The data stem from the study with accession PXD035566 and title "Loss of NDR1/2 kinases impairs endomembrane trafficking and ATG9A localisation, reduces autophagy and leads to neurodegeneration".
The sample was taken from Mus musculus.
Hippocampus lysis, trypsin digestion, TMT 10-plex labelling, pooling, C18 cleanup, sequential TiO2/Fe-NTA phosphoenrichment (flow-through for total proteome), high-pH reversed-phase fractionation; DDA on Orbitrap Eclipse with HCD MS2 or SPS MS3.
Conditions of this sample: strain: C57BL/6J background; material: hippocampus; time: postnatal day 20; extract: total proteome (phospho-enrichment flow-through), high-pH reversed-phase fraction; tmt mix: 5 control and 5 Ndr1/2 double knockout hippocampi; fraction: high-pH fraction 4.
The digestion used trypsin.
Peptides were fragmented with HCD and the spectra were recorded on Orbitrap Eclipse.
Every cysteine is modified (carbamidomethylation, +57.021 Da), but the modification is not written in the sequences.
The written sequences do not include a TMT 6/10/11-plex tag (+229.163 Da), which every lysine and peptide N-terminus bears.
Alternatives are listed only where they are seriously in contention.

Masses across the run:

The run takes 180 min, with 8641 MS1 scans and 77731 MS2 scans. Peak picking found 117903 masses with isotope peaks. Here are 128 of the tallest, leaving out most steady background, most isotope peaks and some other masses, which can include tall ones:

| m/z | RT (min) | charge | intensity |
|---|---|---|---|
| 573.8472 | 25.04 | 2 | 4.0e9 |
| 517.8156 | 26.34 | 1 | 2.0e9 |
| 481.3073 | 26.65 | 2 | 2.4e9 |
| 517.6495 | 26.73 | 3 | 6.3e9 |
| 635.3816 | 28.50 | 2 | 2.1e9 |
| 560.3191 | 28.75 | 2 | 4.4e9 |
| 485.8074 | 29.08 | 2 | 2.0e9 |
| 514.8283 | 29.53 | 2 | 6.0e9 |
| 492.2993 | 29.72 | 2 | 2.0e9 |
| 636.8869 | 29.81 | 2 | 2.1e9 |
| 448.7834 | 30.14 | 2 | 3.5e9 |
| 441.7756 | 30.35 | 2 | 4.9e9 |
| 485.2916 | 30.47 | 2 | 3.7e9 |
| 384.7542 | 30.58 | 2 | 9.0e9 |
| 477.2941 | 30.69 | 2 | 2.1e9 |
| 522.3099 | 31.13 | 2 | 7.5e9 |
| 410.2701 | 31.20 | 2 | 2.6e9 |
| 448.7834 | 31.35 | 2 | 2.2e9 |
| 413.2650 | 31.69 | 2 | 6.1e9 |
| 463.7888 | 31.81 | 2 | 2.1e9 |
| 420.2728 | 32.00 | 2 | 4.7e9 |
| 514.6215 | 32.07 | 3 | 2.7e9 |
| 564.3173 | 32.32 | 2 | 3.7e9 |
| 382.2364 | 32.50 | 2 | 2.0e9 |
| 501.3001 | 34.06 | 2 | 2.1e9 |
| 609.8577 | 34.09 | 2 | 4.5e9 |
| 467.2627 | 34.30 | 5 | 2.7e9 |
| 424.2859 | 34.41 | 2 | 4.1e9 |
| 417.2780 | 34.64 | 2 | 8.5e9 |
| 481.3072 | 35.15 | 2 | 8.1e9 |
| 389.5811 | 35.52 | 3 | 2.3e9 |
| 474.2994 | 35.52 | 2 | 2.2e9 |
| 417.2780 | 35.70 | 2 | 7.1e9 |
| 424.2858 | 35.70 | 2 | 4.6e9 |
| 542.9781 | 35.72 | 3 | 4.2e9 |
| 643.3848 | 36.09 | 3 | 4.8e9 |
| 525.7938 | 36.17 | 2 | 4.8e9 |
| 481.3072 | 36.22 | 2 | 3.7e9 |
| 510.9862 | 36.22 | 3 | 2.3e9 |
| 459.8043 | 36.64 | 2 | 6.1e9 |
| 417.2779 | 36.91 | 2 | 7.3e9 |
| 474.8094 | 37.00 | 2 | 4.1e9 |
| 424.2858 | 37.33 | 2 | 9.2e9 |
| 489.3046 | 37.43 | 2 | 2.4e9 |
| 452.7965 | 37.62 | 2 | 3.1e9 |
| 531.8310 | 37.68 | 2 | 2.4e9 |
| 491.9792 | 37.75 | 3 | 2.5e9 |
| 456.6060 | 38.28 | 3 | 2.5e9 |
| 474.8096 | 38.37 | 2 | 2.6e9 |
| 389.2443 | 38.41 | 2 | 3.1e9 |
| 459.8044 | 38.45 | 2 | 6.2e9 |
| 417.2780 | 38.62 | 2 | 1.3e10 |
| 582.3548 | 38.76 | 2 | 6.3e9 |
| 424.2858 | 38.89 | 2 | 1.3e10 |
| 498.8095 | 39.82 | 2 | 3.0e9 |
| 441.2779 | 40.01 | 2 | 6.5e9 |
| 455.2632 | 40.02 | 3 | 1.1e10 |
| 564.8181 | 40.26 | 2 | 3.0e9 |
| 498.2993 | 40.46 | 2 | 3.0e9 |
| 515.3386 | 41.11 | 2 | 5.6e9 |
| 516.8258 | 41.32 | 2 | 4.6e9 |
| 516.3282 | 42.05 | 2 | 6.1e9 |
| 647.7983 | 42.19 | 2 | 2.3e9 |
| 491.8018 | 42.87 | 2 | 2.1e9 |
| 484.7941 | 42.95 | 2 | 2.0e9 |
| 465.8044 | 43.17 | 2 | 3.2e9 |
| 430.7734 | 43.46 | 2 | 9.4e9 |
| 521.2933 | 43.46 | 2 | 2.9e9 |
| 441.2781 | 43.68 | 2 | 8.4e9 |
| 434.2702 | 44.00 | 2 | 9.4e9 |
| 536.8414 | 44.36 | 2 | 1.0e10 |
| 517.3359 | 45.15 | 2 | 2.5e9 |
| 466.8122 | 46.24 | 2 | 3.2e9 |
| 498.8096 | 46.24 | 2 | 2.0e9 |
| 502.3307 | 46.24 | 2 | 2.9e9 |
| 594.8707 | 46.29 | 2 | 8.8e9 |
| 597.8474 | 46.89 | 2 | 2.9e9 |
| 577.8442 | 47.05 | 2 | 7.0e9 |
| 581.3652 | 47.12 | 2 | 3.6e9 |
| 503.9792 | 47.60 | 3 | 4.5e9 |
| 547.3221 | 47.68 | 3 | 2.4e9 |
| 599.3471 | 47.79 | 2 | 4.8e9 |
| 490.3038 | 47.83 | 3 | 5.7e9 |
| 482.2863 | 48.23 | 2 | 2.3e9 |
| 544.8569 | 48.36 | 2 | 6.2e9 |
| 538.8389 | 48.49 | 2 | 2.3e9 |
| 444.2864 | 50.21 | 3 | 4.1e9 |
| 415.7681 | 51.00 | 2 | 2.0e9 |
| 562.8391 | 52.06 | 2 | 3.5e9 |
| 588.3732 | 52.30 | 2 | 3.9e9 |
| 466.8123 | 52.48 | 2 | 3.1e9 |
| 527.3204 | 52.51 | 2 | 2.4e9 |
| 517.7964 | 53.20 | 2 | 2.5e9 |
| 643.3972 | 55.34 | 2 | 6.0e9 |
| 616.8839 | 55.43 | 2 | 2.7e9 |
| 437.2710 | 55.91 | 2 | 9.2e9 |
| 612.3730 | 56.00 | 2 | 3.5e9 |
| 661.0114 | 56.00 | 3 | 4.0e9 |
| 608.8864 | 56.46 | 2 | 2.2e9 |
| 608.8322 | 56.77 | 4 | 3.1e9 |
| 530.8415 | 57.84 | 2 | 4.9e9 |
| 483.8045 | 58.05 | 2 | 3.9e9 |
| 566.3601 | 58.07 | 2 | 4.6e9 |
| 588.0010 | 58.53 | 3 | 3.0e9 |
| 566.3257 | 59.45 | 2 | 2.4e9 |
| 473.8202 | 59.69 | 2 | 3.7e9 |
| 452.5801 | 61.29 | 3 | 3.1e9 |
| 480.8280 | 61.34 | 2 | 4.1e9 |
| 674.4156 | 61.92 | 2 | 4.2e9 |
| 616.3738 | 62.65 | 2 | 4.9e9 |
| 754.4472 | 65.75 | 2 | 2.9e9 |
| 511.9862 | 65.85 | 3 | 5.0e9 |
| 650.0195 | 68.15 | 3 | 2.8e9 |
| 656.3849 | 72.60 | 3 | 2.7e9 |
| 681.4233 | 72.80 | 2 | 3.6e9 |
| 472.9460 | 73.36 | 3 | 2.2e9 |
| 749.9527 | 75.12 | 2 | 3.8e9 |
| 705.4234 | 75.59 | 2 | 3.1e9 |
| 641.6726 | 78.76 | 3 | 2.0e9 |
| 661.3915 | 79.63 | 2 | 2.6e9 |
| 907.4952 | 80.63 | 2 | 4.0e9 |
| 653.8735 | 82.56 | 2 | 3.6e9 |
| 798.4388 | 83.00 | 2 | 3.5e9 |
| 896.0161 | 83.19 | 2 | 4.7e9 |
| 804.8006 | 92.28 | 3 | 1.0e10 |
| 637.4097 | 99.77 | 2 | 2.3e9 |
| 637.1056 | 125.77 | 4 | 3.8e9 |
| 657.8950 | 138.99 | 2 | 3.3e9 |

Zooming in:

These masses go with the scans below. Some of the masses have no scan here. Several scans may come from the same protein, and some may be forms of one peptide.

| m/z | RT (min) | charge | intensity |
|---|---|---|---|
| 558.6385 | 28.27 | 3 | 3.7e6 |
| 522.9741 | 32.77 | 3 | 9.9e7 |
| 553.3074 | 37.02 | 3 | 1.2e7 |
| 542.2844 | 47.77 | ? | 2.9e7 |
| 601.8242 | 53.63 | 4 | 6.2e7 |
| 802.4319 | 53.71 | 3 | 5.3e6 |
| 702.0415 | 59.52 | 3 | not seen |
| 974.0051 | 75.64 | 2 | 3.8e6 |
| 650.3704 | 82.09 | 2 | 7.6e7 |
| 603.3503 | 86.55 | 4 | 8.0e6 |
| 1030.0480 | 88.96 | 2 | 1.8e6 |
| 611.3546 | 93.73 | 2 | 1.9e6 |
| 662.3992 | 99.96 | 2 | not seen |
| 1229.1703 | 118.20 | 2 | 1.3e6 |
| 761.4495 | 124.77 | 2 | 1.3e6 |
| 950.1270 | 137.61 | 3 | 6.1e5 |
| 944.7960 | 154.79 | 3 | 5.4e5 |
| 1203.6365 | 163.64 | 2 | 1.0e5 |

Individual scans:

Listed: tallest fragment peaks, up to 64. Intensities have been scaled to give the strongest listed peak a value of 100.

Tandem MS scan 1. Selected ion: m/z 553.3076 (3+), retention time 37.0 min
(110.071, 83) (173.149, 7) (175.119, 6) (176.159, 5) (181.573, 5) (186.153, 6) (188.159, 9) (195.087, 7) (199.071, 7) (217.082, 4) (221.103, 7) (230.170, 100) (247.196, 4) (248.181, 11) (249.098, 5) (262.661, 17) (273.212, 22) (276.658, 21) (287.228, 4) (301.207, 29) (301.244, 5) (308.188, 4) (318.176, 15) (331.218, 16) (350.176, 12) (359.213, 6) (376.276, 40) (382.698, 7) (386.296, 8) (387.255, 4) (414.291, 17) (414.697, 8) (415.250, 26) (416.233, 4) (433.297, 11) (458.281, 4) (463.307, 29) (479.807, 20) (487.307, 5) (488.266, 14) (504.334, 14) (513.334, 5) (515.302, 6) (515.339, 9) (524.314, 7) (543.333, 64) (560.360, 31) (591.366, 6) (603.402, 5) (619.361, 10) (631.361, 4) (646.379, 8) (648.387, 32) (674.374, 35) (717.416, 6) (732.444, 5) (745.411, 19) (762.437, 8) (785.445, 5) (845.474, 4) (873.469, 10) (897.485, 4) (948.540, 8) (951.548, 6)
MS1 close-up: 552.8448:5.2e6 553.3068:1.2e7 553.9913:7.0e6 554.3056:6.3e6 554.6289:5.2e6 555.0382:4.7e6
Leading candidate: AIEMAQHGQSK [almost certain, 99%]
Source protein: a variant or close relative of Serine/threonine-protein kinase BRSK2 (Brsk2, Q69Z98)
Labelled peaks:
(110.071, 83)(imm H) (173.149, 7)(?) (175.119, 6)(?) (176.159, 5)(?) (181.573, 5)(?) (186.153, 6)(?) (188.159, 9)(?) (195.087, 7)(internal HG) (199.071, 7)(?) (217.082, 4)(?) (221.103, 7)(?) (230.170, 100)(intact tag) (247.196, 4)(?) (248.181, 11)(?) (249.098, 5)(?) (262.661, 17)(?) (273.212, 22)(a1+) (276.658, 21)(?) (287.228, 4)(?) (301.207, 29)(b1+) (301.244, 5)(?) (308.188, 4)(?) (318.176, 15)(?) (331.218, 16)(?) (350.176, 12)(?) (359.213, 6)(?) (376.276, 40)(y1+) (382.698, 7)(?) (386.296, 8)(a2+) (387.255, 4)(?) (414.291, 17)(b2+) (414.697, 8)(?) (415.250, 26)(?) (416.233, 4)(?) (433.297, 11)(?) (458.281, 4)(?) (463.307, 29)(y2+) (479.807, 20)(?) (487.307, 5)(?) (488.266, 14)(?) (504.334, 14)(?) (513.334, 5)(?) (515.302, 6)(?) (515.339, 9)(a3+) (524.314, 7)(?) (543.333, 64)(b3+) (560.360, 31)(?) (591.366, 6)(y3+) (603.402, 5)(?) (619.361, 10)(?) (631.361, 4)(y4-NH3+) (646.379, 8)(a4+) (648.387, 32)(y4+) (674.374, 35)(b4+) (717.416, 6)(a5+) (732.444, 5)(?) (745.411, 19)(b5+) (762.437, 8)(?) (785.445, 5)(y5+) (845.474, 4)(a6+) (873.469, 10)(b6+) (897.485, 4)(?) (948.540, 8)(?) (951.548, 6)(?)

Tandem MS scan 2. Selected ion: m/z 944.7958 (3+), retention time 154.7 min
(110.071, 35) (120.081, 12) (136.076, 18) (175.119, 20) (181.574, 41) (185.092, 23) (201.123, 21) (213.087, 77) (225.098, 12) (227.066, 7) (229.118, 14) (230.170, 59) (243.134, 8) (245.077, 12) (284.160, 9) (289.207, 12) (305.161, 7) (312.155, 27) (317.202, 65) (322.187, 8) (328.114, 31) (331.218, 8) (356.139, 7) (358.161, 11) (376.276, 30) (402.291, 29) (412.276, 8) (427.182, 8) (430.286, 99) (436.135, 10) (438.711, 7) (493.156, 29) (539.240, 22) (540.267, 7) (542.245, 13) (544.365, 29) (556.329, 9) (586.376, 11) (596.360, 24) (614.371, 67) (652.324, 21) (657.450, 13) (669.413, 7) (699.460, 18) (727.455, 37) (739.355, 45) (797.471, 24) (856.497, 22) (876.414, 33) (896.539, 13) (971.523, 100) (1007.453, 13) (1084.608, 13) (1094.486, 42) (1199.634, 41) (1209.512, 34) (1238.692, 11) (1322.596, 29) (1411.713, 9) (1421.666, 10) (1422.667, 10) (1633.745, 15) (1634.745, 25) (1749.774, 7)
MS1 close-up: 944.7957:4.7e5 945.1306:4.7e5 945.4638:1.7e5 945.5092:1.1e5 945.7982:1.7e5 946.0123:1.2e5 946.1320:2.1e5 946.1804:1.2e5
Leading candidate: SLPSLEDIDPDVLDSMHSLGCFR [almost certain, 99%]
Source protein: Serine/threonine-protein kinase BRSK2 (Brsk2, Q69Z98)
Labelled peaks:
(110.071, 35)(imm H) (120.081, 12)(imm F) (136.076, 18)(?) (175.119, 20)(y1+) (181.574, 41)(?) (185.092, 23)(internal PS) (201.123, 21)(internal SL) (213.087, 77)(internal DP) (225.098, 12)(internal HS) (227.066, 7)(internal ED-H2O) (229.118, 14)(internal DI) (230.170, 59)(intact tag) (243.134, 8)(internal LE) (245.077, 12)(internal ED) (284.160, 9)(?) (289.207, 12)(a1+) (305.161, 7)(y2-NH3+) (312.155, 27)(internal PDV) (317.202, 65)(b1+) (322.187, 8)(y2+) (328.114, 31)(internal DPD) (331.218, 8)(?) (356.139, 7)(internal SMH) (358.161, 11)(internal LED) (376.276, 30)(?) (402.291, 29)(a2+) (412.276, 8)(b2-H2O+) (427.182, 8)(internal DPDV) (430.286, 99)(b2+) (436.135, 10)(?) (438.711, 7)(y7++) (493.156, 29)(?) (539.240, 22)(y4+) (540.267, 7)(internal PDVLD) (542.245, 13)(internal PSLED) (544.365, 29)(?) (556.329, 9)(?) (586.376, 11)(a4+) (596.360, 24)(b4-H2O+) (614.371, 67)(b4+) (652.324, 21)(y5+) (657.450, 13)(?) (669.413, 7)(?) (699.460, 18)(a5+) (727.455, 37)(b5+) (739.355, 45)(y6+) (797.471, 24)(?) (856.497, 22)(b6+) (876.414, 33)(y7+) (896.539, 13)(?) (971.523, 100)(b7+) (1007.453, 13)(y8+) (1084.608, 13)(b8+) (1094.486, 42)(y9+) (1199.634, 41)(b9+) (1209.512, 34)(y10+) (1238.692, 11)(?) (1322.596, 29)(y11+) (1411.713, 9)(b11+) (1421.666, 10)(y12+) (1422.667, 10)(y12+ 13C) (1633.745, 15)(y14+) (1634.745, 25)(y14+ 13C) (1749.774, 7)(?)

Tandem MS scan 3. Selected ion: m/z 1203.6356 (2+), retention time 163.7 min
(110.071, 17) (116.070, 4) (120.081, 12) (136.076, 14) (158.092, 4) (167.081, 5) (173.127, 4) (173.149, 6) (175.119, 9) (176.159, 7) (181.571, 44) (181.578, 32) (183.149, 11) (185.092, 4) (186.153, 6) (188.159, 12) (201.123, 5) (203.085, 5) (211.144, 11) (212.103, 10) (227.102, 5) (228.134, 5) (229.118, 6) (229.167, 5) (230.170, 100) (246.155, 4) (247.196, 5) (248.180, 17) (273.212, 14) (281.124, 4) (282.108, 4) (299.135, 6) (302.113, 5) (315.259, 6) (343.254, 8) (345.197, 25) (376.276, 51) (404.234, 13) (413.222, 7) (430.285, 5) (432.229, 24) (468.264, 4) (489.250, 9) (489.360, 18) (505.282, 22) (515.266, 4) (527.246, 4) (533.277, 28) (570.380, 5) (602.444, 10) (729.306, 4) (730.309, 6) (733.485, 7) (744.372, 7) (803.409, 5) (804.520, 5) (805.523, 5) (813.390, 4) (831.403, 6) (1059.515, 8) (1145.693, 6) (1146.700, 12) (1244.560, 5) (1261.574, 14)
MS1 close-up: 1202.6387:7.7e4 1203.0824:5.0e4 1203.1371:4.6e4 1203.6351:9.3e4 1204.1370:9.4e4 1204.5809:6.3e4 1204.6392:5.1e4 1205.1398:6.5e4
Leading candidate: DSTPNSLDSDPLMAMLLK [almost certain, 99%]
Source protein: Neuron navigator 1 (Nav1, Q8CH77)
Labelled peaks:
(110.071, 17)(?) (116.070, 4)(?) (120.081, 12)(?) (136.076, 14)(?) (158.092, 4)(?) (167.081, 5)(?) (173.127, 4)(?) (173.149, 6)(?) (175.119, 9)(?) (176.159, 7)(?) (181.571, 44)(?) (181.578, 32)(?) (183.149, 11)(?) (185.092, 4)(?) (186.153, 6)(?) (188.159, 12)(?) (201.123, 5)(?) (203.085, 5)(?) (211.144, 11)(?) (212.103, 10)(?) (227.102, 5)(?) (228.134, 5)(?) (229.118, 6)(?) (229.167, 5)(?) (230.170, 100)(intact tag) (246.155, 4)(?) (247.196, 5)(?) (248.180, 17)(?) (273.212, 14)(?) (281.124, 4)(internal PNS-H2O) (282.108, 4)(?) (299.135, 6)(internal PNS) (302.113, 5)(?) (315.259, 6)(?) (343.254, 8)(?) (345.197, 25)(b1+) (376.276, 51)(y1+) (404.234, 13)(a2+) (413.222, 7)(internal PLMA) (430.285, 5)(?) (432.229, 24)(b2+) (468.264, 4)(?) (489.250, 9)(?) (489.360, 18)(y2+) (505.282, 22)(a3+) (515.266, 4)(b3-H2O+) (527.246, 4)(internal PNSLD) (533.277, 28)(b3+) (570.380, 5)(?) (602.444, 10)(y3+) (729.306, 4)(?) (730.309, 6)(?) (733.485, 7)(y4+) (744.372, 7)(b5+) (803.409, 5)(a6+) (804.520, 5)(y5+) (805.523, 5)(?) (813.390, 4)(b6-H2O+) (831.403, 6)(b6+) (1059.515, 8)(b8+) (1145.693, 6)(y8+) (1146.700, 12)(?) (1244.560, 5)(?) (1261.574, 14)(b10+)

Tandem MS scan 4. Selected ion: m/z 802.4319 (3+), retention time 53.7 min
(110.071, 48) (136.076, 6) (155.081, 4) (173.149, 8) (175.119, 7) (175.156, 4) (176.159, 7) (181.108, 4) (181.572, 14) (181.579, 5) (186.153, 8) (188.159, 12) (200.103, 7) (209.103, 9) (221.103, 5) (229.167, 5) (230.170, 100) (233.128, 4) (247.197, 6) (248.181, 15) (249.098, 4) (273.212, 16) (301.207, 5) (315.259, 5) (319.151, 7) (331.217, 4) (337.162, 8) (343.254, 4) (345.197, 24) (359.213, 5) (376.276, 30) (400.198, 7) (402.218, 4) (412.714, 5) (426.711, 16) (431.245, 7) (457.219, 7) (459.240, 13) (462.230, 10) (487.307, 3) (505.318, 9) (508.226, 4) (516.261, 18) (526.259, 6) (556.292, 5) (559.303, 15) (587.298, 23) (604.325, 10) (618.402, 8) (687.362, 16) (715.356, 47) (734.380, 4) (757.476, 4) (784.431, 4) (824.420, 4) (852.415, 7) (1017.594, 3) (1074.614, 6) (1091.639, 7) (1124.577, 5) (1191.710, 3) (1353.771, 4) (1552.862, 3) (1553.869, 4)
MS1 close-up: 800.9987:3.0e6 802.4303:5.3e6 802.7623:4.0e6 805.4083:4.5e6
Leading candidate: DGGGAQHAQYVGPYRLEK picked at isotope +1 [almost certain, 99%]
Source protein: Serine/threonine-protein kinase BRSK2 (Brsk2, Q69Z98)
Labelled peaks:
(110.071, 48)(imm H) (136.076, 6)(imm Y) (155.081, 4)(internal GP) (173.149, 8)(?) (175.119, 7)(?) (175.156, 4)(?) (176.159, 7)(?) (181.108, 4)(internal HA-CO) (181.572, 14)(?) (181.579, 5)(?) (186.153, 8)(?) (188.159, 12)(?) (200.103, 7)(internal AQ) (209.103, 9)(internal HA) (221.103, 5)(?) (229.167, 5)(?) (230.170, 100)(intact tag) (233.128, 4)(?) (247.197, 6)(?) (248.181, 15)(?) (249.098, 4)(?) (273.212, 16)(?) (301.207, 5)(?) (315.259, 5)(?) (319.151, 7)(?) (331.217, 4)(?) (337.162, 8)(internal AQH) (343.254, 4)(?) (345.197, 24)(b1+) (359.213, 5)(?) (376.276, 30)(y1+) (400.198, 7)(?) (402.218, 4)(b2+) (412.714, 5)(?) (426.711, 16)(b7++) (431.245, 7)(a3+) (457.219, 7)(?) (459.240, 13)(b3+) (462.230, 10)(b8++) (487.307, 3)(y2-H2O+) (505.318, 9)(y2+) (508.226, 4)(?) (516.261, 18)(b4+) (526.259, 6)(b9++) (556.292, 5)(?) (559.303, 15)(a5+) (587.298, 23)(b5+) (604.325, 10)(?) (618.402, 8)(y3+) (687.362, 16)(a6+) (715.356, 47)(b6+) (734.380, 4)(?) (757.476, 4)(y4-NH3+) (784.431, 4)(?) (824.420, 4)(a7+) (852.415, 7)(b7+) (1017.594, 3)(y6-NH3+) (1074.614, 6)(y7-NH3+) (1091.639, 7)(y7+) (1124.577, 5)(?) (1191.710, 3)(?) (1353.771, 4)(y9+) (1552.862, 3)(y11+) (1553.869, 4)(y11+ 13C)

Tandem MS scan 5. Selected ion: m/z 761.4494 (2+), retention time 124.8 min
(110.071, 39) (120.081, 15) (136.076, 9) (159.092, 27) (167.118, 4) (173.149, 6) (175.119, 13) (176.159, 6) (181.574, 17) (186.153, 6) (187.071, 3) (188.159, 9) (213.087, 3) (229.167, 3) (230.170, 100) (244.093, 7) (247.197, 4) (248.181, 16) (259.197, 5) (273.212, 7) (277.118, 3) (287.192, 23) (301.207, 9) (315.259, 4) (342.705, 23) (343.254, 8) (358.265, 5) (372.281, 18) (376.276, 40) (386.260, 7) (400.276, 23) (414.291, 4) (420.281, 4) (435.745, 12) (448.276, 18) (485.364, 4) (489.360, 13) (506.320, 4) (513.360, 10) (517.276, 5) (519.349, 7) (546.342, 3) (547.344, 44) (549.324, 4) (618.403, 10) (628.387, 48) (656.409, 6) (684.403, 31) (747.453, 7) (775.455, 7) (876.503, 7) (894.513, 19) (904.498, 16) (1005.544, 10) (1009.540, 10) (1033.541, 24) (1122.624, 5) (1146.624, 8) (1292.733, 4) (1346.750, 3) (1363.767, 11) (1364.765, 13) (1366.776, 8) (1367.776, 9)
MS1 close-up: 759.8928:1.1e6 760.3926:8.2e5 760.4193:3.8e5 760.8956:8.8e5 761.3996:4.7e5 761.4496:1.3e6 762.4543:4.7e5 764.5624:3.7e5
Leading candidate: GLLDFEEIK [almost certain, 99%]
Source protein: Protocadherin alpha 12 (Pcdha12, Q91Y18)
Labelled peaks:
(110.071, 39)(?) (120.081, 15)(imm F) (136.076, 9)(?) (159.092, 27)(?) (167.118, 4)(?) (173.149, 6)(?) (175.119, 13)(?) (176.159, 6)(?) (181.574, 17)(?) (186.153, 6)(?) (187.071, 3)(?) (188.159, 9)(?) (213.087, 3)(?) (229.167, 3)(?) (230.170, 100)(intact tag) (244.093, 7)(?) (247.197, 4)(?) (248.181, 16)(?) (259.197, 5)(a1+) (273.212, 7)(?) (277.118, 3)(?) (287.192, 23)(b1+) (301.207, 9)(?) (315.259, 4)(?) (342.705, 23)(?) (343.254, 8)(?) (358.265, 5)(y1-H2O+) (372.281, 18)(a2+) (376.276, 40)(y1+) (386.260, 7)(?) (400.276, 23)(b2+) (414.291, 4)(?) (420.281, 4)(?) (435.745, 12)(?) (448.276, 18)(?) (485.364, 4)(a3+) (489.360, 13)(y2+) (506.320, 4)(?) (513.360, 10)(b3+) (517.276, 5)(?) (519.349, 7)(?) (546.342, 3)(?) (547.344, 44)(?) (549.324, 4)(?) (618.403, 10)(y3+) (628.387, 48)(b4+) (656.409, 6)(?) (684.403, 31)(?) (747.453, 7)(?) (775.455, 7)(b5+) (876.503, 7)(y5-H2O+) (894.513, 19)(y5+) (904.498, 16)(b6+) (1005.544, 10)(a7+) (1009.540, 10)(y6+) (1033.541, 24)(b7+) (1122.624, 5)(y7+) (1146.624, 8)(b8+) (1292.733, 4)(?) (1346.750, 3)(?) (1363.767, 11)(?) (1364.765, 13)(?) (1366.776, 8)(?) (1367.776, 9)(?)

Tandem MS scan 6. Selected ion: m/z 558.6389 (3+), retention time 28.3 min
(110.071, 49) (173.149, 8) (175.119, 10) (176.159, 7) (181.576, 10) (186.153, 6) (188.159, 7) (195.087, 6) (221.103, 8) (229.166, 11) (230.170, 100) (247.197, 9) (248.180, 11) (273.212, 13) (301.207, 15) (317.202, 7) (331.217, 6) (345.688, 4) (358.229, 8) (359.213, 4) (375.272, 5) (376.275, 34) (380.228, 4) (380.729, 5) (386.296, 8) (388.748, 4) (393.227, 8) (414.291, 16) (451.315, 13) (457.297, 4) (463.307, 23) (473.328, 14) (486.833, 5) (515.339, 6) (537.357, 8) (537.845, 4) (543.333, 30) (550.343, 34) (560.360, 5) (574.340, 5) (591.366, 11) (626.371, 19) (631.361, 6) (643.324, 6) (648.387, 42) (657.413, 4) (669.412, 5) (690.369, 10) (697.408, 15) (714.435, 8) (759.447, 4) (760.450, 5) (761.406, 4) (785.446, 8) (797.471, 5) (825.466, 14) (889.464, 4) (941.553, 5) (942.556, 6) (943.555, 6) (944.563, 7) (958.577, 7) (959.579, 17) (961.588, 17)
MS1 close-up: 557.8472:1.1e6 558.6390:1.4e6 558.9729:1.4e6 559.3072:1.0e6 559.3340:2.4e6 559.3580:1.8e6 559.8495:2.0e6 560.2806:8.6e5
Compared with scan 1, the neutral mass is about 15.99 Da heavier. The peaks in common include scan 1's b1+, b2+, b3+, y1+, y2+, y3+, y4+ and y5+. Moved by the same mass: scan 1's b4+ to 690.369, b5+ to 761.406, b6+ to 889.464.
Leading candidate: AIEM(+15.99)AQHGQSK [almost certain, 99%]
Source protein: a variant or close relative of Serine/threonine-protein kinase BRSK2 (Brsk2, Q69Z98)
Labelled peaks:
(110.071, 49)(imm H) (173.149, 8)(?) (175.119, 10)(?) (176.159, 7)(?) (181.576, 10)(?) (186.153, 6)(?) (188.159, 7)(?) (195.087, 6)(?) (221.103, 8)(?) (229.166, 11)(?) (230.170, 100)(intact tag) (247.197, 9)(?) (248.180, 11)(?) (273.212, 13)(a1+) (301.207, 15)(b1+) (317.202, 7)(?) (331.217, 6)(?) (345.688, 4)(?) (358.229, 8)(?) (359.213, 4)(?) (375.272, 5)(?) (376.275, 34)(y1+) (380.228, 4)(?) (380.729, 5)(?) (386.296, 8)(a2+) (388.748, 4)(?) (393.227, 8)(y5++) (414.291, 16)(b2+) (451.315, 13)(?) (457.297, 4)(?) (463.307, 23)(y2+) (473.328, 14)(?) (486.833, 5)(?) (515.339, 6)(a3+) (537.357, 8)(?) (537.845, 4)(?) (543.333, 30)(b3+) (550.343, 34)(?) (560.360, 5)(?) (574.340, 5)(y3-NH3+) (591.366, 11)(y3+) (626.371, 19)(b4-CH4SO+) (631.361, 6)(y4-NH3+) (643.324, 6)(?) (648.387, 42)(y4+) (657.413, 4)(?) (669.412, 5)(?) (690.369, 10)(b4+) (697.408, 15)(b5-CH4SO+) (714.435, 8)(?) (759.447, 4)(?) (760.450, 5)(?) (761.406, 4)(b5+) (785.446, 8)(y5+) (797.471, 5)(?) (825.466, 14)(b6-CH4SO+) (889.464, 4)(b6+) (941.553, 5)(?) (942.556, 6)(?) (943.555, 6)(?) (944.563, 7)(?) (958.577, 7)(?) (959.579, 17)(?) (961.588, 17)(?)

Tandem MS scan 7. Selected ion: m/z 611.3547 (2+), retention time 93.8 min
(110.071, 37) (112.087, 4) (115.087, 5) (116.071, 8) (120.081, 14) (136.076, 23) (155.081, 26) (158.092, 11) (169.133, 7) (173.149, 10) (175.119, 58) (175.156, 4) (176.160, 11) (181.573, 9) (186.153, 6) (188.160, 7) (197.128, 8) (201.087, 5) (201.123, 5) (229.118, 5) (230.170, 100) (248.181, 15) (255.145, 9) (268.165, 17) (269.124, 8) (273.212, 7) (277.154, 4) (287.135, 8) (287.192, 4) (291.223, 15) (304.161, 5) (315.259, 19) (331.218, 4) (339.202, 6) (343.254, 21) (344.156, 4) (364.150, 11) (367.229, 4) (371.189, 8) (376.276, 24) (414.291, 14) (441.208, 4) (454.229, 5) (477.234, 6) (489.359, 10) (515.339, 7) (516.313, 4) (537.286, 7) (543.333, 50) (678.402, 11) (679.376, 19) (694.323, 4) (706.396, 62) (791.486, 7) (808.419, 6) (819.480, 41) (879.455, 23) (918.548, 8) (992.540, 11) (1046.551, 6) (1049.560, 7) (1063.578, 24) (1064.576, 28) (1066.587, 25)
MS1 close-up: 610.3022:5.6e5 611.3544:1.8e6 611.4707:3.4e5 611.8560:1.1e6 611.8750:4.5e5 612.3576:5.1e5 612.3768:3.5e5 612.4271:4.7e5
Leading candidate: LAEYLVER [almost certain, 99%]
Source protein: Neuron navigator 1 (Nav1, Q8CH77)
Labelled peaks:
(110.071, 37)(?) (112.087, 4)(imm R-NH3) (115.087, 5)(?) (116.071, 8)(?) (120.081, 14)(?) (136.076, 23)(imm Y) (155.081, 26)(?) (158.092, 11)(y1-NH3+) (169.133, 7)(?) (173.149, 10)(?) (175.119, 58)(y1+) (175.156, 4)(?) (176.160, 11)(?) (181.573, 9)(?) (186.153, 6)(?) (188.160, 7)(?) (197.128, 8)(?) (201.087, 5)(internal AE) (201.123, 5)(internal VE-CO) (229.118, 5)(internal VE) (230.170, 100)(intact tag) (248.181, 15)(?) (255.145, 9)(?) (268.165, 17)(?) (269.124, 8)(?) (273.212, 7)(?) (277.154, 4)(internal YL) (287.135, 8)(y2-NH3+) (287.192, 4)(?) (291.223, 15)(?) (304.161, 5)(y2+) (315.259, 19)(a1+) (331.218, 4)(?) (339.202, 6)(?) (343.254, 21)(b1+) (344.156, 4)(?) (364.150, 11)(internal AEY) (367.229, 4)(?) (371.189, 8)(?) (376.276, 24)(?) (414.291, 14)(b2+) (441.208, 4)(?) (454.229, 5)(?) (477.234, 6)(internal AEYL) (489.359, 10)(?) (515.339, 7)(a3+) (516.313, 4)(y4+) (537.286, 7)(?) (543.333, 50)(b3+) (678.402, 11)(a4+) (679.376, 19)(y5+) (694.323, 4)(?) (706.396, 62)(b4+) (791.486, 7)(a5+) (808.419, 6)(y6+) (819.480, 41)(b5+) (879.455, 23)(y7+) (918.548, 8)(b6+) (992.540, 11)(?) (1046.551, 6)(?) (1049.560, 7)(?) (1063.578, 24)(?) (1064.576, 28)(?) (1066.587, 25)(?)

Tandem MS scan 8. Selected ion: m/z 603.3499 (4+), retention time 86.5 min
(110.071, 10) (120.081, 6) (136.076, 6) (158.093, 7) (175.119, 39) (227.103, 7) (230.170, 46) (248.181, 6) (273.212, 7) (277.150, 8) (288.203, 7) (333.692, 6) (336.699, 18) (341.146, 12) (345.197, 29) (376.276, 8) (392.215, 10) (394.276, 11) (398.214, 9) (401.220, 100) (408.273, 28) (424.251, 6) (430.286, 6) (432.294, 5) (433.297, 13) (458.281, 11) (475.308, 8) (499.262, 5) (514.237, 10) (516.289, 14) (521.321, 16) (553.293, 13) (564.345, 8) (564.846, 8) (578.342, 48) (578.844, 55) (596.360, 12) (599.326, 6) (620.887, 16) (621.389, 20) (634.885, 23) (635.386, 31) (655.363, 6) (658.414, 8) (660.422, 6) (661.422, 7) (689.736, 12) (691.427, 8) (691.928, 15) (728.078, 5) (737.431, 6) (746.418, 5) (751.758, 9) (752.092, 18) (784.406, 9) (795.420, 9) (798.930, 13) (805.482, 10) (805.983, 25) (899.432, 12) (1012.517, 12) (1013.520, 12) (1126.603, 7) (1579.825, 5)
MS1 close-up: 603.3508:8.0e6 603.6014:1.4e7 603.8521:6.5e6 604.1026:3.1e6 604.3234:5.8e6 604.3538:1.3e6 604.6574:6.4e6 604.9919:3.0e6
Leading candidate: DLKPENLLLDERNNIR [almost certain, 99%]
Source protein: Serine/threonine-protein kinase BRSK2 (Brsk2, Q69Z98)
Labelled peaks:
(110.071, 10)(?) (120.081, 6)(?) (136.076, 6)(?) (158.093, 7)(y1-NH3+) (175.119, 39)(y1+) (227.103, 7)(internal PE) (230.170, 46)(intact tag) (248.181, 6)(?) (273.212, 7)(?) (277.150, 8)(?) (288.203, 7)(y2+) (333.692, 6)(?) (336.699, 18)(y5++) (341.146, 12)(internal PEN) (345.197, 29)(b1+) (376.276, 8)(?) (392.215, 10)(y6-H2O++) (394.276, 11)(?) (398.214, 9)(?) (401.220, 100)(y6++) (408.273, 28)(b3++) (424.251, 6)(?) (430.286, 6)(a2+) (432.294, 5)(?) (433.297, 13)(?) (458.281, 11)(b2+) (475.308, 8)(?) (499.262, 5)(y4-NH3+) (514.237, 10)(internal ERNN) (516.289, 14)(y4+) (521.321, 16)(b5++) (553.293, 13)(?) (564.345, 8)(?) (564.846, 8)(?) (578.342, 48)(b6++) (578.844, 55)(b6++ 13C) (596.360, 12)(?) (599.326, 6)(?) (620.887, 16)(?) (621.389, 20)(?) (634.885, 23)(b7++) (635.386, 31)(b7++ 13C) (655.363, 6)(y5-NH3+) (658.414, 8)(?) (660.422, 6)(?) (661.422, 7)(?) (689.736, 12)(?) (691.427, 8)(b8++) (691.928, 15)(?) (728.078, 5)(?) (737.431, 6)(?) (746.418, 5)(?) (751.758, 9)(?) (752.092, 18)(?) (784.406, 9)(y6-NH3+) (795.420, 9)(?) (798.930, 13)(?) (805.482, 10)(b10++) (805.983, 25)(?) (899.432, 12)(y7-NH3+) (1012.517, 12)(y8-NH3+) (1013.520, 12)(y8-NH3+ 13C) (1126.603, 7)(?) (1579.825, 5)(?)

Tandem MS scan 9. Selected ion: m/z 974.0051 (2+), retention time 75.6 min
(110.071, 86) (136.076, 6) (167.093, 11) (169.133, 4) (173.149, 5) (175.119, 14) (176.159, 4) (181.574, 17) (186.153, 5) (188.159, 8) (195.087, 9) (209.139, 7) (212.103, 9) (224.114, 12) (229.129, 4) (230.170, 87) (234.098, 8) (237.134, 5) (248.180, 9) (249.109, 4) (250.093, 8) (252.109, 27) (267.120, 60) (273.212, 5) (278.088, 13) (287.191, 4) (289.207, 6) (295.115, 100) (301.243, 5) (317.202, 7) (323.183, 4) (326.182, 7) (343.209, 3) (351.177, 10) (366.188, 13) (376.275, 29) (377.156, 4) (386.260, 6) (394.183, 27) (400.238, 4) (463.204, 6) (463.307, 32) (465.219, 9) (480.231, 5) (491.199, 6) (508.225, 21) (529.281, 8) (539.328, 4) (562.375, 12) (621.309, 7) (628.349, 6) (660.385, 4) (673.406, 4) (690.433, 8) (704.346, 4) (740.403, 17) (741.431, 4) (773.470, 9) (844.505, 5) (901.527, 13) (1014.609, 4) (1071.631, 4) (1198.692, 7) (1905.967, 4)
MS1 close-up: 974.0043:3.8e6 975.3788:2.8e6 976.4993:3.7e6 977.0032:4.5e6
Leading candidate: SM(+15.99)EVLSVTDGGSPVPAR [highly likely, 90%]
Source protein: Serine/threonine-protein kinase BRSK2 (Brsk2, Q69Z98)
Labelled peaks:
(110.071, 86)(?) (136.076, 6)(?) (167.093, 11)(?) (169.133, 4)(?) (173.149, 5)(?) (175.119, 14)(y1+) (176.159, 4)(?) (181.574, 17)(?) (186.153, 5)(?) (188.159, 8)(?) (195.087, 9)(?) (209.139, 7)(?) (212.103, 9)(?) (224.114, 12)(?) (229.129, 4)(y2-NH3+) (230.170, 87)(intact tag) (234.098, 8)(?) (237.134, 5)(?) (248.180, 9)(?) (249.109, 4)(?) (250.093, 8)(?) (252.109, 27)(?) (267.120, 60)(?) (273.212, 5)(?) (278.088, 13)(?) (287.191, 4)(?) (289.207, 6)(a1+) (295.115, 100)(?) (301.243, 5)(?) (317.202, 7)(b1+) (323.183, 4)(?) (326.182, 7)(y3-NH3+) (343.209, 3)(y3+) (351.177, 10)(?) (366.188, 13)(?) (376.275, 29)(?) (377.156, 4)(?) (386.260, 6)(?) (394.183, 27)(?) (400.238, 4)(b2-CH4SO+) (463.204, 6)(?) (463.307, 32)(?) (465.219, 9)(?) (480.231, 5)(?) (491.199, 6)(?) (508.225, 21)(?) (529.281, 8)(b3-CH4SO+) (539.328, 4)(y5+) (562.375, 12)(?) (621.309, 7)(?) (628.349, 6)(b4-CH4SO+) (660.385, 4)(?) (673.406, 4)(?) (690.433, 8)(?) (704.346, 4)(?) (740.403, 17)(y8+) (741.431, 4)(b5-CH4SO+) (773.470, 9)(?) (844.505, 5)(?) (901.527, 13)(?) (1014.609, 4)(?) (1071.631, 4)(?) (1198.692, 7)(?) (1905.967, 4)(?)

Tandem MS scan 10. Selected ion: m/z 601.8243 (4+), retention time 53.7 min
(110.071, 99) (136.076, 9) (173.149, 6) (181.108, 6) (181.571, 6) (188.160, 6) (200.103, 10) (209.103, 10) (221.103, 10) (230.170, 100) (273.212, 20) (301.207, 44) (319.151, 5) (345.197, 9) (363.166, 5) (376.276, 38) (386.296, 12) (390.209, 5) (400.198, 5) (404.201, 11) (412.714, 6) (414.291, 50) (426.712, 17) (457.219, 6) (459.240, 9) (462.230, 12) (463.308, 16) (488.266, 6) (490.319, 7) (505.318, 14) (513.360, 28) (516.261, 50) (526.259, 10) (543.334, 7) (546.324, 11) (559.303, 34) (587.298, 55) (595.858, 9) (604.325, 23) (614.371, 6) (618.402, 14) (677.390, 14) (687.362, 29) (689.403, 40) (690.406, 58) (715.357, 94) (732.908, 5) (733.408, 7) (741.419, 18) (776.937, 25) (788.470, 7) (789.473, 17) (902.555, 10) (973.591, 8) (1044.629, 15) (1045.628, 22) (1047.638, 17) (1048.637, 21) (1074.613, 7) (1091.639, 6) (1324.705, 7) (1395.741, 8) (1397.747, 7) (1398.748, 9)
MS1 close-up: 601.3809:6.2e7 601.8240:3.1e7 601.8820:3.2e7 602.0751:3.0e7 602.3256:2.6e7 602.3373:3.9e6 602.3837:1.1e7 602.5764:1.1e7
Leading candidate: DGGGAQHAQYVGPYRLEK [almost certain, 99%]
Source protein: Serine/threonine-protein kinase BRSK2 (Brsk2, Q69Z98)
Labelled peaks:
(110.071, 99)(imm H) (136.076, 9)(imm Y) (173.149, 6)(?) (181.108, 6)(internal HA-CO) (181.571, 6)(?) (188.160, 6)(?) (200.103, 10)(internal AQ) (209.103, 10)(internal HA) (221.103, 10)(?) (230.170, 100)(intact tag) (273.212, 20)(?) (301.207, 44)(?) (319.151, 5)(?) (345.197, 9)(b1+) (363.166, 5)(internal AQY) (376.276, 38)(y1+) (386.296, 12)(?) (390.209, 5)(?) (400.198, 5)(?) (404.201, 11)(?) (412.714, 6)(?) (414.291, 50)(?) (426.712, 17)(b7++) (457.219, 6)(?) (459.240, 9)(b3+) (462.230, 12)(b8++) (463.308, 16)(?) (488.266, 6)(a4+) (490.319, 7)(?) (505.318, 14)(y2+) (513.360, 28)(?) (516.261, 50)(b4+) (526.259, 10)(b9++) (543.334, 7)(?) (546.324, 11)(y7++) (559.303, 34)(a5+) (587.298, 55)(b5+) (595.858, 9)(y8++) (604.325, 23)(?) (614.371, 6)(?) (618.402, 14)(y3+) (677.390, 14)(y9++) (687.362, 29)(y17+++) (689.403, 40)(?) (690.406, 58)(?) (715.357, 94)(b6+) (732.908, 5)(y10-NH3++) (733.408, 7)(y10-NH3++ 13C) (741.419, 18)(y10++) (776.937, 25)(y11++) (788.470, 7)(?) (789.473, 17)(?) (902.555, 10)(?) (973.591, 8)(?) (1044.629, 15)(?) (1045.628, 22)(?) (1047.638, 17)(?) (1048.637, 21)(?) (1074.613, 7)(y7-NH3+) (1091.639, 6)(y7+) (1324.705, 7)(?) (1395.741, 8)(?) (1397.747, 7)(?) (1398.748, 9)(?)

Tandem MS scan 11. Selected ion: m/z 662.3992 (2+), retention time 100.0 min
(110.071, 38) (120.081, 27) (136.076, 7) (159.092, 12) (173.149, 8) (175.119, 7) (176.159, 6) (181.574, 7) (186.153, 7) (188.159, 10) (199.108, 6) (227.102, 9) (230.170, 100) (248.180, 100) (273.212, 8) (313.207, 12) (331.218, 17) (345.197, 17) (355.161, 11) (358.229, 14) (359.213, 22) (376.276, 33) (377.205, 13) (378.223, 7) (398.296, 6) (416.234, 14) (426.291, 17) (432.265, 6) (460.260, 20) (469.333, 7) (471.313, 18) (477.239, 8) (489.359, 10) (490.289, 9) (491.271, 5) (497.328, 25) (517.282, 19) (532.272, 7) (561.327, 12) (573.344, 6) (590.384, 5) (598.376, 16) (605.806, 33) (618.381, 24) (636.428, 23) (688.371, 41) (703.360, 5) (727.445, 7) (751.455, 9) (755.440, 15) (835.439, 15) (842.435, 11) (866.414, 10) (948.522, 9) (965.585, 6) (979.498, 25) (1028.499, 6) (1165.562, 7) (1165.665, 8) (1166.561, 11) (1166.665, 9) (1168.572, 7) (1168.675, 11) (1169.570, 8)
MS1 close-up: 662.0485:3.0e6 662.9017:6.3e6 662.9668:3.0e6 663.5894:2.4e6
Leading candidate: ETIDFLK [almost certain, 99%]
Source protein: Neuron navigator 1 (Nav1, Q8CH77)
Labelled peaks:
(110.071, 38)(?) (120.081, 27)(imm F) (136.076, 7)(?) (159.092, 12)(?) (173.149, 8)(?) (175.119, 7)(?) (176.159, 6)(?) (181.574, 7)(?) (186.153, 7)(?) (188.159, 10)(?) (199.108, 6)(?) (227.102, 9)(?) (230.170, 100)(intact tag) (248.180, 100)(?) (273.212, 8)(?) (313.207, 12)(?) (331.218, 17)(a1+) (345.197, 17)(?) (355.161, 11)(?) (358.229, 14)(?) (359.213, 22)(b1+) (376.276, 33)(y1+) (377.205, 13)(?) (378.223, 7)(?) (398.296, 6)(?) (416.234, 14)(?) (426.291, 17)(?) (432.265, 6)(a2+) (460.260, 20)(b2+) (469.333, 7)(?) (471.313, 18)(?) (477.239, 8)(?) (489.359, 10)(y2+) (490.289, 9)(?) (491.271, 5)(?) (497.328, 25)(?) (517.282, 19)(?) (532.272, 7)(?) (561.327, 12)(?) (573.344, 6)(b3+) (590.384, 5)(?) (598.376, 16)(?) (605.806, 33)(?) (618.381, 24)(?) (636.428, 23)(y3+) (688.371, 41)(b4+) (703.360, 5)(?) (727.445, 7)(?) (751.455, 9)(y4+) (755.440, 15)(?) (835.439, 15)(b5+) (842.435, 11)(?) (866.414, 10)(?) (948.522, 9)(b6+) (965.585, 6)(y6+) (979.498, 25)(?) (1028.499, 6)(?) (1165.562, 7)(?) (1165.665, 8)(?) (1166.561, 11)(?) (1166.665, 9)(?) (1168.572, 7)(?) (1168.675, 11)(?) (1169.570, 8)(?)

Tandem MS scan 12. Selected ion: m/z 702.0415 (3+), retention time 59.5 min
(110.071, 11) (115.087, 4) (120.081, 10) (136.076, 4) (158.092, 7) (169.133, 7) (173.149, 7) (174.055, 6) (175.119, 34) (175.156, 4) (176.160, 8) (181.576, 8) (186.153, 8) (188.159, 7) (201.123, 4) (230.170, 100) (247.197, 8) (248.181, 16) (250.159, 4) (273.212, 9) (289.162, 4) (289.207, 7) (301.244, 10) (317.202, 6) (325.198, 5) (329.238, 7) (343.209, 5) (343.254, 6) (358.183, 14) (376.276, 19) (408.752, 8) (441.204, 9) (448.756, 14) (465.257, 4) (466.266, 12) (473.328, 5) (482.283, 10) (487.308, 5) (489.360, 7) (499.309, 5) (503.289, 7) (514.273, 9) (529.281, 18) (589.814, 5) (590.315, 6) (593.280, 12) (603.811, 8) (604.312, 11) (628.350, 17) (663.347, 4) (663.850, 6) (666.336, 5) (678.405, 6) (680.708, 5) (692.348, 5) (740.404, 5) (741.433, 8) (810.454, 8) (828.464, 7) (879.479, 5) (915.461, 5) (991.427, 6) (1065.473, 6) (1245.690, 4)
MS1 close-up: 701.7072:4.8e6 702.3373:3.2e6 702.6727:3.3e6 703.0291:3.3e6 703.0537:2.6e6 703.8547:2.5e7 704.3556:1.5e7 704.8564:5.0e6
Leading candidate: SM(+15.99)EVLSVTDGGSPVPARR picked at isotope +1 [highly likely, 90%]
Source protein: Serine/threonine-protein kinase BRSK2 (Brsk2, Q69Z98)
Labelled peaks:
(110.071, 11)(?) (115.087, 4)(?) (120.081, 10)(?) (136.076, 4)(?) (158.092, 7)(y1-NH3+) (169.133, 7)(?) (173.149, 7)(?) (174.055, 6)(?) (175.119, 34)(y1+) (175.156, 4)(?) (176.160, 8)(?) (181.576, 8)(?) (186.153, 8)(?) (188.159, 7)(?) (201.123, 4)(?) (230.170, 100)(intact tag) (247.197, 8)(?) (248.181, 16)(?) (250.159, 4)(y4++) (273.212, 9)(?) (289.162, 4)(?) (289.207, 7)(a1+) (301.244, 10)(?) (317.202, 6)(b1+) (325.198, 5)(?) (329.238, 7)(?) (343.209, 5)(?) (343.254, 6)(?) (358.183, 14)(?) (376.276, 19)(?) (408.752, 8)(?) (441.204, 9)(?) (448.756, 14)(y9++) (465.257, 4)(?) (466.266, 12)(?) (473.328, 5)(?) (482.283, 10)(y4-NH3+) (487.308, 5)(?) (489.360, 7)(?) (499.309, 5)(y4+) (503.289, 7)(?) (514.273, 9)(?) (529.281, 18)(b3-CH4SO+) (589.814, 5)(?) (590.315, 6)(?) (593.280, 12)(b3+) (603.811, 8)(?) (604.312, 11)(?) (628.350, 17)(b4-CH4SO+) (663.347, 4)(?) (663.850, 6)(?) (666.336, 5)(?) (678.405, 6)(y6-NH3+) (680.708, 5)(?) (692.348, 5)(b4+) (740.404, 5)(?) (741.433, 8)(b5-CH4SO+) (810.454, 8)(?) (828.464, 7)(b6-CH4SO+) (879.479, 5)(y9-NH3+) (915.461, 5)(?) (991.427, 6)(?) (1065.473, 6)(?) (1245.690, 4)(?)

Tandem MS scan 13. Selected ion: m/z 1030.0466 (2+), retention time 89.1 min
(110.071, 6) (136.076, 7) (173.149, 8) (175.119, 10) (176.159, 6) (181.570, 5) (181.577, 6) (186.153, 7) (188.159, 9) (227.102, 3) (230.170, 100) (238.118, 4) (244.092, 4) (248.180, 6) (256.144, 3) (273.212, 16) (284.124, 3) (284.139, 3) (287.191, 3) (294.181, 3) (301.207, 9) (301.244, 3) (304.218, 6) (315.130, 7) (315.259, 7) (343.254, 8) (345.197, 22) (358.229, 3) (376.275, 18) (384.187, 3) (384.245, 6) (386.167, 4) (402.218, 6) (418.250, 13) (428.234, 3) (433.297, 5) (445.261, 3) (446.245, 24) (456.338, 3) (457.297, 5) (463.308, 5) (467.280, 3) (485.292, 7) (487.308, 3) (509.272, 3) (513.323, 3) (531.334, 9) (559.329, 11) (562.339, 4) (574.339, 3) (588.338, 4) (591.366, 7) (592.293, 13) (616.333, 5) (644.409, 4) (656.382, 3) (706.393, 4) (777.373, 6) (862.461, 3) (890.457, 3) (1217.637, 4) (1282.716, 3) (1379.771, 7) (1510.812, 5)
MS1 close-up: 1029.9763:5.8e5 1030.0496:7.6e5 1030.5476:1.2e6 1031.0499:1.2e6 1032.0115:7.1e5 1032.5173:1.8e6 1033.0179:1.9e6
Leading candidate: DTLPWPSAQQDQSK [almost certain, 99%]
Source protein: Neuron navigator 1 (Nav1, Q8CH77)
Labelled peaks:
(110.071, 6)(?) (136.076, 7)(?) (173.149, 8)(?) (175.119, 10)(?) (176.159, 6)(?) (181.570, 5)(?) (181.577, 6)(?) (186.153, 7)(?) (188.159, 9)(?) (227.102, 3)(?) (230.170, 100)(intact tag) (238.118, 4)(?) (244.092, 4)(?) (248.180, 6)(?) (256.144, 3)(?) (273.212, 16)(?) (284.124, 3)(?) (284.139, 3)(?) (287.191, 3)(?) (294.181, 3)(?) (301.207, 9)(?) (301.244, 3)(?) (304.218, 6)(?) (315.130, 7)(?) (315.259, 7)(?) (343.254, 8)(?) (345.197, 22)(b1+) (358.229, 3)(?) (376.275, 18)(y1+) (384.187, 3)(internal PSAQ) (384.245, 6)(?) (386.167, 4)(?) (402.218, 6)(?) (418.250, 13)(a2+) (428.234, 3)(b2-H2O+) (433.297, 5)(?) (445.261, 3)(?) (446.245, 24)(b2+) (456.338, 3)(?) (457.297, 5)(?) (463.308, 5)(y2+) (467.280, 3)(?) (485.292, 7)(?) (487.308, 3)(?) (509.272, 3)(?) (513.323, 3)(?) (531.334, 9)(a3+) (559.329, 11)(b3+) (562.339, 4)(?) (574.339, 3)(y3-NH3+) (588.338, 4)(?) (591.366, 7)(y3+) (592.293, 13)(?) (616.333, 5)(?) (644.409, 4)(?) (656.382, 3)(b4+) (706.393, 4)(y4+) (777.373, 6)(?) (862.461, 3)(?) (890.457, 3)(?) (1217.637, 4)(y9+) (1282.716, 3)(?) (1379.771, 7)(?) (1510.812, 5)(?)

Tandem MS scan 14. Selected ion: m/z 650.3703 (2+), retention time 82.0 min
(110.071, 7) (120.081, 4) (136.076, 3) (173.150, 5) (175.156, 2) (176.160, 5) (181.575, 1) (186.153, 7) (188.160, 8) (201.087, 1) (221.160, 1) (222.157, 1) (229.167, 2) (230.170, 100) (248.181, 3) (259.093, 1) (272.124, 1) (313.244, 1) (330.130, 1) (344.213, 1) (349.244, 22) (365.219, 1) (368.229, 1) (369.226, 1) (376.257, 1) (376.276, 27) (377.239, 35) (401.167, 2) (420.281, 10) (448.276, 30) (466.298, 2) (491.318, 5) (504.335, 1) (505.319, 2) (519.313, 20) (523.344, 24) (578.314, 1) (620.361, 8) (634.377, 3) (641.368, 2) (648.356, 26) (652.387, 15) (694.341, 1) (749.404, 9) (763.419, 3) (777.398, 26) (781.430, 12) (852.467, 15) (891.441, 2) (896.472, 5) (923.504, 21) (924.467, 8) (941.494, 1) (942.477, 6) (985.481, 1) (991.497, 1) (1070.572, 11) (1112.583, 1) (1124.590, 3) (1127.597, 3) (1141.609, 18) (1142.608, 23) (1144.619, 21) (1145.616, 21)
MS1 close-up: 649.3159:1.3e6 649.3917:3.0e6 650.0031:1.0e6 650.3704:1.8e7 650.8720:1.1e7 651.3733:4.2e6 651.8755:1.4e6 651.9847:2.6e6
Leading candidate: FAAEEFK [almost certain, 99%]
Source protein: Ubiquitin-fold modifier 1 (Ufm1, P61961)
Labelled peaks:
(110.071, 7)(?) (120.081, 4)(imm F) (136.076, 3)(?) (173.150, 5)(?) (175.156, 2)(?) (176.160, 5)(?) (181.575, 1)(?) (186.153, 7)(?) (188.160, 8)(?) (201.087, 1)(internal AE) (221.160, 1)(?) (222.157, 1)(?) (229.167, 2)(?) (230.170, 100)(intact tag) (248.181, 3)(?) (259.093, 1)(internal EE) (272.124, 1)(internal AAE) (313.244, 1)(?) (330.130, 1)(internal AEE) (344.213, 1)(?) (349.244, 22)(a1+) (365.219, 1)(?) (368.229, 1)(?) (369.226, 1)(?) (376.257, 1)(?) (376.276, 27)(y1+) (377.239, 35)(b1+) (401.167, 2)(internal AAEE) (420.281, 10)(a2+) (448.276, 30)(b2+) (466.298, 2)(?) (491.318, 5)(a3+) (504.335, 1)(?) (505.319, 2)(?) (519.313, 20)(b3+) (523.344, 24)(y2+) (578.314, 1)(?) (620.361, 8)(a4+) (634.377, 3)(y3-H2O+) (641.368, 2)(p-H2O++) (648.356, 26)(b4+) (652.387, 15)(y3+) (694.341, 1)(?) (749.404, 9)(a5+) (763.419, 3)(y4-H2O+) (777.398, 26)(b5+) (781.430, 12)(y4+) (852.467, 15)(y5+) (891.441, 2)(?) (896.472, 5)(a6+) (923.504, 21)(y6+) (924.467, 8)(b6+) (941.494, 1)(?) (942.477, 6)(?) (985.481, 1)(?) (991.497, 1)(?) (1070.572, 11)(?) (1112.583, 1)(?) (1124.590, 3)(?) (1127.597, 3)(?) (1141.609, 18)(?) (1142.608, 23)(?) (1144.619, 21)(?) (1145.616, 21)(?)

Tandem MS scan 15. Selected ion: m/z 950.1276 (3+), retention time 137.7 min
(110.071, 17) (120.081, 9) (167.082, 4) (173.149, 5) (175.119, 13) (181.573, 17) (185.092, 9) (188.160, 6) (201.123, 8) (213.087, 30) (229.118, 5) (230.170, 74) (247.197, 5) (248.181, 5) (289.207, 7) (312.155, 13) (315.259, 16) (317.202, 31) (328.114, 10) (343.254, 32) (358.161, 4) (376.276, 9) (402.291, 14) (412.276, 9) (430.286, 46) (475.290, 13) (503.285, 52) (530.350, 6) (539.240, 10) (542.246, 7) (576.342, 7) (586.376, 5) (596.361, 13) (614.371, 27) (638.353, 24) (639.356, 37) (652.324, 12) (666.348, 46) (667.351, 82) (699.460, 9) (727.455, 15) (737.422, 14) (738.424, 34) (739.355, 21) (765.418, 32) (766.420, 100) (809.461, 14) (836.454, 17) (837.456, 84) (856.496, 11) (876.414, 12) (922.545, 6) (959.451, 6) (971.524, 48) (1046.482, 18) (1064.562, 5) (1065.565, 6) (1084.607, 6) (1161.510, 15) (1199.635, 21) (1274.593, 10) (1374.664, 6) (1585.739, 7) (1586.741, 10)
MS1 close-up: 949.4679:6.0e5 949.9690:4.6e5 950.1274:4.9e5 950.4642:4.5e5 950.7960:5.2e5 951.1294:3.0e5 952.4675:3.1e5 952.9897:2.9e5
Against scan 2, this peptide measures about 16.00 Da heavier. The peaks in common include scan 2's b7+, b8+, b9+, y1+, y4+, y5+, y6+ and y7+.
Leading candidate: SLPSLEDIDPDVLDSM(+15.99)HSLGCFR [almost certain, 99%]
Source protein: Serine/threonine-protein kinase BRSK2 (Brsk2, Q69Z98)
Labelled peaks:
(110.071, 17)(imm H) (120.081, 9)(imm F) (167.082, 4)(?) (173.149, 5)(?) (175.119, 13)(y1+) (181.573, 17)(?) (185.092, 9)(?) (188.160, 6)(?) (201.123, 8)(?) (213.087, 30)(?) (229.118, 5)(?) (230.170, 74)(intact tag) (247.197, 5)(?) (248.181, 5)(?) (289.207, 7)(a1+) (312.155, 13)(internal PDV) (315.259, 16)(?) (317.202, 31)(b1+) (328.114, 10)(internal DPD) (343.254, 32)(?) (358.161, 4)(internal LED) (376.276, 9)(?) (402.291, 14)(a2+) (412.276, 9)(b2-H2O+) (430.286, 46)(b2+) (475.290, 13)(?) (503.285, 52)(?) (530.350, 6)(?) (539.240, 10)(y4+) (542.246, 7)(internal PSLED) (576.342, 7)(?) (586.376, 5)(a4+) (596.361, 13)(b4-H2O+) (614.371, 27)(b4+) (638.353, 24)(?) (639.356, 37)(?) (652.324, 12)(y5+) (666.348, 46)(?) (667.351, 82)(?) (699.460, 9)(a5+) (727.455, 15)(b5+) (737.422, 14)(?) (738.424, 34)(?) (739.355, 21)(y6+) (765.418, 32)(?) (766.420, 100)(?) (809.461, 14)(?) (836.454, 17)(?) (837.456, 84)(?) (856.496, 11)(b6+) (876.414, 12)(y7+) (922.545, 6)(?) (959.451, 6)(y8-CH4SO+) (971.524, 48)(b7+) (1046.482, 18)(y9-CH4SO+) (1064.562, 5)(?) (1065.565, 6)(?) (1084.607, 6)(b8+) (1161.510, 15)(y10-CH4SO+) (1199.635, 21)(b9+) (1274.593, 10)(y11-CH4SO+) (1374.664, 6)(?) (1585.739, 7)(y14-CH4SO+) (1586.741, 10)(y14-CH4SO+ 13C)

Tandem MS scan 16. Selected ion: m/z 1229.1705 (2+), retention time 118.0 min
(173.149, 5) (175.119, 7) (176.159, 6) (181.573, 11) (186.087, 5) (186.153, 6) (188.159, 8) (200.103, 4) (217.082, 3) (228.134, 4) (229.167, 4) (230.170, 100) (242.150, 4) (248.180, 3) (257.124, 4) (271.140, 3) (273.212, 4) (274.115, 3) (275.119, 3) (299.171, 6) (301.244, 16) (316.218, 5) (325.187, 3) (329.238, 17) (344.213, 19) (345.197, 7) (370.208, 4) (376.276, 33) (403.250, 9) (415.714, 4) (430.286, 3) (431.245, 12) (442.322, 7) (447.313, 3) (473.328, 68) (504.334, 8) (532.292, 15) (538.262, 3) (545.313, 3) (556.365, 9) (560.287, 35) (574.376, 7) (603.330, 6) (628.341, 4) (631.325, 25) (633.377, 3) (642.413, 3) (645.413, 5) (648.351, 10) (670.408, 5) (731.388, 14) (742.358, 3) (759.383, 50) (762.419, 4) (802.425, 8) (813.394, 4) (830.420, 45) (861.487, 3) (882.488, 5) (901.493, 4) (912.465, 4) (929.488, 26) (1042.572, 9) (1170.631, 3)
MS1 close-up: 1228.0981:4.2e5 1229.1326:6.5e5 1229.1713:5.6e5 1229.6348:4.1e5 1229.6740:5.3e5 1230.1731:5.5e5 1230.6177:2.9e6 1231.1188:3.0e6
Leading candidate: NSEAQAVIQGALNASEATPK [almost certain, 99%]
Source protein: Neuron navigator 1 (Nav1, Q8CH77)
Labelled peaks:
(173.149, 5)(?) (175.119, 7)(?) (176.159, 6)(?) (181.573, 11)(?) (186.087, 5)(internal QG) (186.153, 6)(?) (188.159, 8)(?) (200.103, 4)(internal AQ) (217.082, 3)(internal SE) (228.134, 4)(internal LN) (229.167, 4)(?) (230.170, 100)(intact tag) (242.150, 4)(internal IQ) (248.180, 3)(?) (257.124, 4)(internal QGA) (271.140, 3)(internal AQA) (273.212, 4)(?) (274.115, 3)(?) (275.119, 3)(?) (299.171, 6)(internal QAV) (301.244, 16)(?) (316.218, 5)(a1+) (325.187, 3)(?) (329.238, 17)(?) (344.213, 19)(b1+) (345.197, 7)(?) (370.208, 4)(internal AQAV) (376.276, 33)(y1+) (403.250, 9)(a2+) (415.714, 4)(?) (430.286, 3)(?) (431.245, 12)(b2+) (442.322, 7)(?) (447.313, 3)(?) (473.328, 68)(y2+) (504.334, 8)(?) (532.292, 15)(a3+) (538.262, 3)(?) (545.313, 3)(?) (556.365, 9)(y3-H2O+) (560.287, 35)(b3+) (574.376, 7)(y3+) (603.330, 6)(a4+) (628.341, 4)(?) (631.325, 25)(b4+) (633.377, 3)(?) (642.413, 3)(?) (645.413, 5)(y4+) (648.351, 10)(?) (670.408, 5)(?) (731.388, 14)(a5+) (742.358, 3)(b5-NH3+) (759.383, 50)(b5+) (762.419, 4)(?) (802.425, 8)(a6+) (813.394, 4)(b6-NH3+) (830.420, 45)(b6+) (861.487, 3)(y6+) (882.488, 5)(?) (901.493, 4)(a7+) (912.465, 4)(b7-NH3+) (929.488, 26)(b7+) (1042.572, 9)(b8+) (1170.631, 3)(b9+)

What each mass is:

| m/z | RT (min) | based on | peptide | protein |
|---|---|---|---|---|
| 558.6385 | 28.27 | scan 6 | AIEM(+15.99)AQHGQSK | a variant or close relative of Brsk2 |
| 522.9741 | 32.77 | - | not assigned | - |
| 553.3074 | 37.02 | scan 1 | AIEMAQHGQSK | a variant or close relative of Brsk2 |
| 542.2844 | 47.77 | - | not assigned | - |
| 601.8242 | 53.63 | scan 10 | DGGGAQHAQYVGPYRLEK | Brsk2 |
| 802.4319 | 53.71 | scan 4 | DGGGAQHAQYVGPYRLEK picked at isotope +1 | Brsk2 |
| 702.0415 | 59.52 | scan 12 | SM(+15.99)EVLSVTDGGSPVPARR picked at isotope +1 | Brsk2 |
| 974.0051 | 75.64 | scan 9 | SM(+15.99)EVLSVTDGGSPVPAR | Brsk2 |
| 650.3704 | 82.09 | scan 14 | FAAEEFK | Ufm1 |
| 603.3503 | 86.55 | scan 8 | DLKPENLLLDERNNIR | Brsk2 |
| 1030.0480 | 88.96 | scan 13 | DTLPWPSAQQDQSK | Nav1 |
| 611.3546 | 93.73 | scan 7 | LAEYLVER | Nav1 |
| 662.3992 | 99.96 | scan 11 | ETIDFLK | Nav1 |
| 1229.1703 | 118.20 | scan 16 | NSEAQAVIQGALNASEATPK | Nav1 |
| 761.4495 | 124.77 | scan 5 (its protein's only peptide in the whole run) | GLLDFEEIK | Pcdha12 (rests on one peptide) |
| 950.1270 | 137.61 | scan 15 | SLPSLEDIDPDVLDSM(+15.99)HSLGCFR | Brsk2 |
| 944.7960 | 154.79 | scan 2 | SLPSLEDIDPDVLDSMHSLGCFR | Brsk2 |
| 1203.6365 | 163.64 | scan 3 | DSTPNSLDSDPLMAMLLK | Nav1 |

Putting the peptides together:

- Scans 1, 2, 4, 6, 8, 9, 10, 12 and 15: 6 peptides of Serine/threonine-protein kinase BRSK2 (Brsk2, Q69Z98) or of its close relatives.
- Scans 3, 7, 11, 13 and 16: 5 peptides of Neuron navigator 1 (Nav1, Q8CH77). These scans cover residues 1142-1148, 1151-1170, 1569-1576, 1795-1808 and 1833-1850 of its 1875 residues.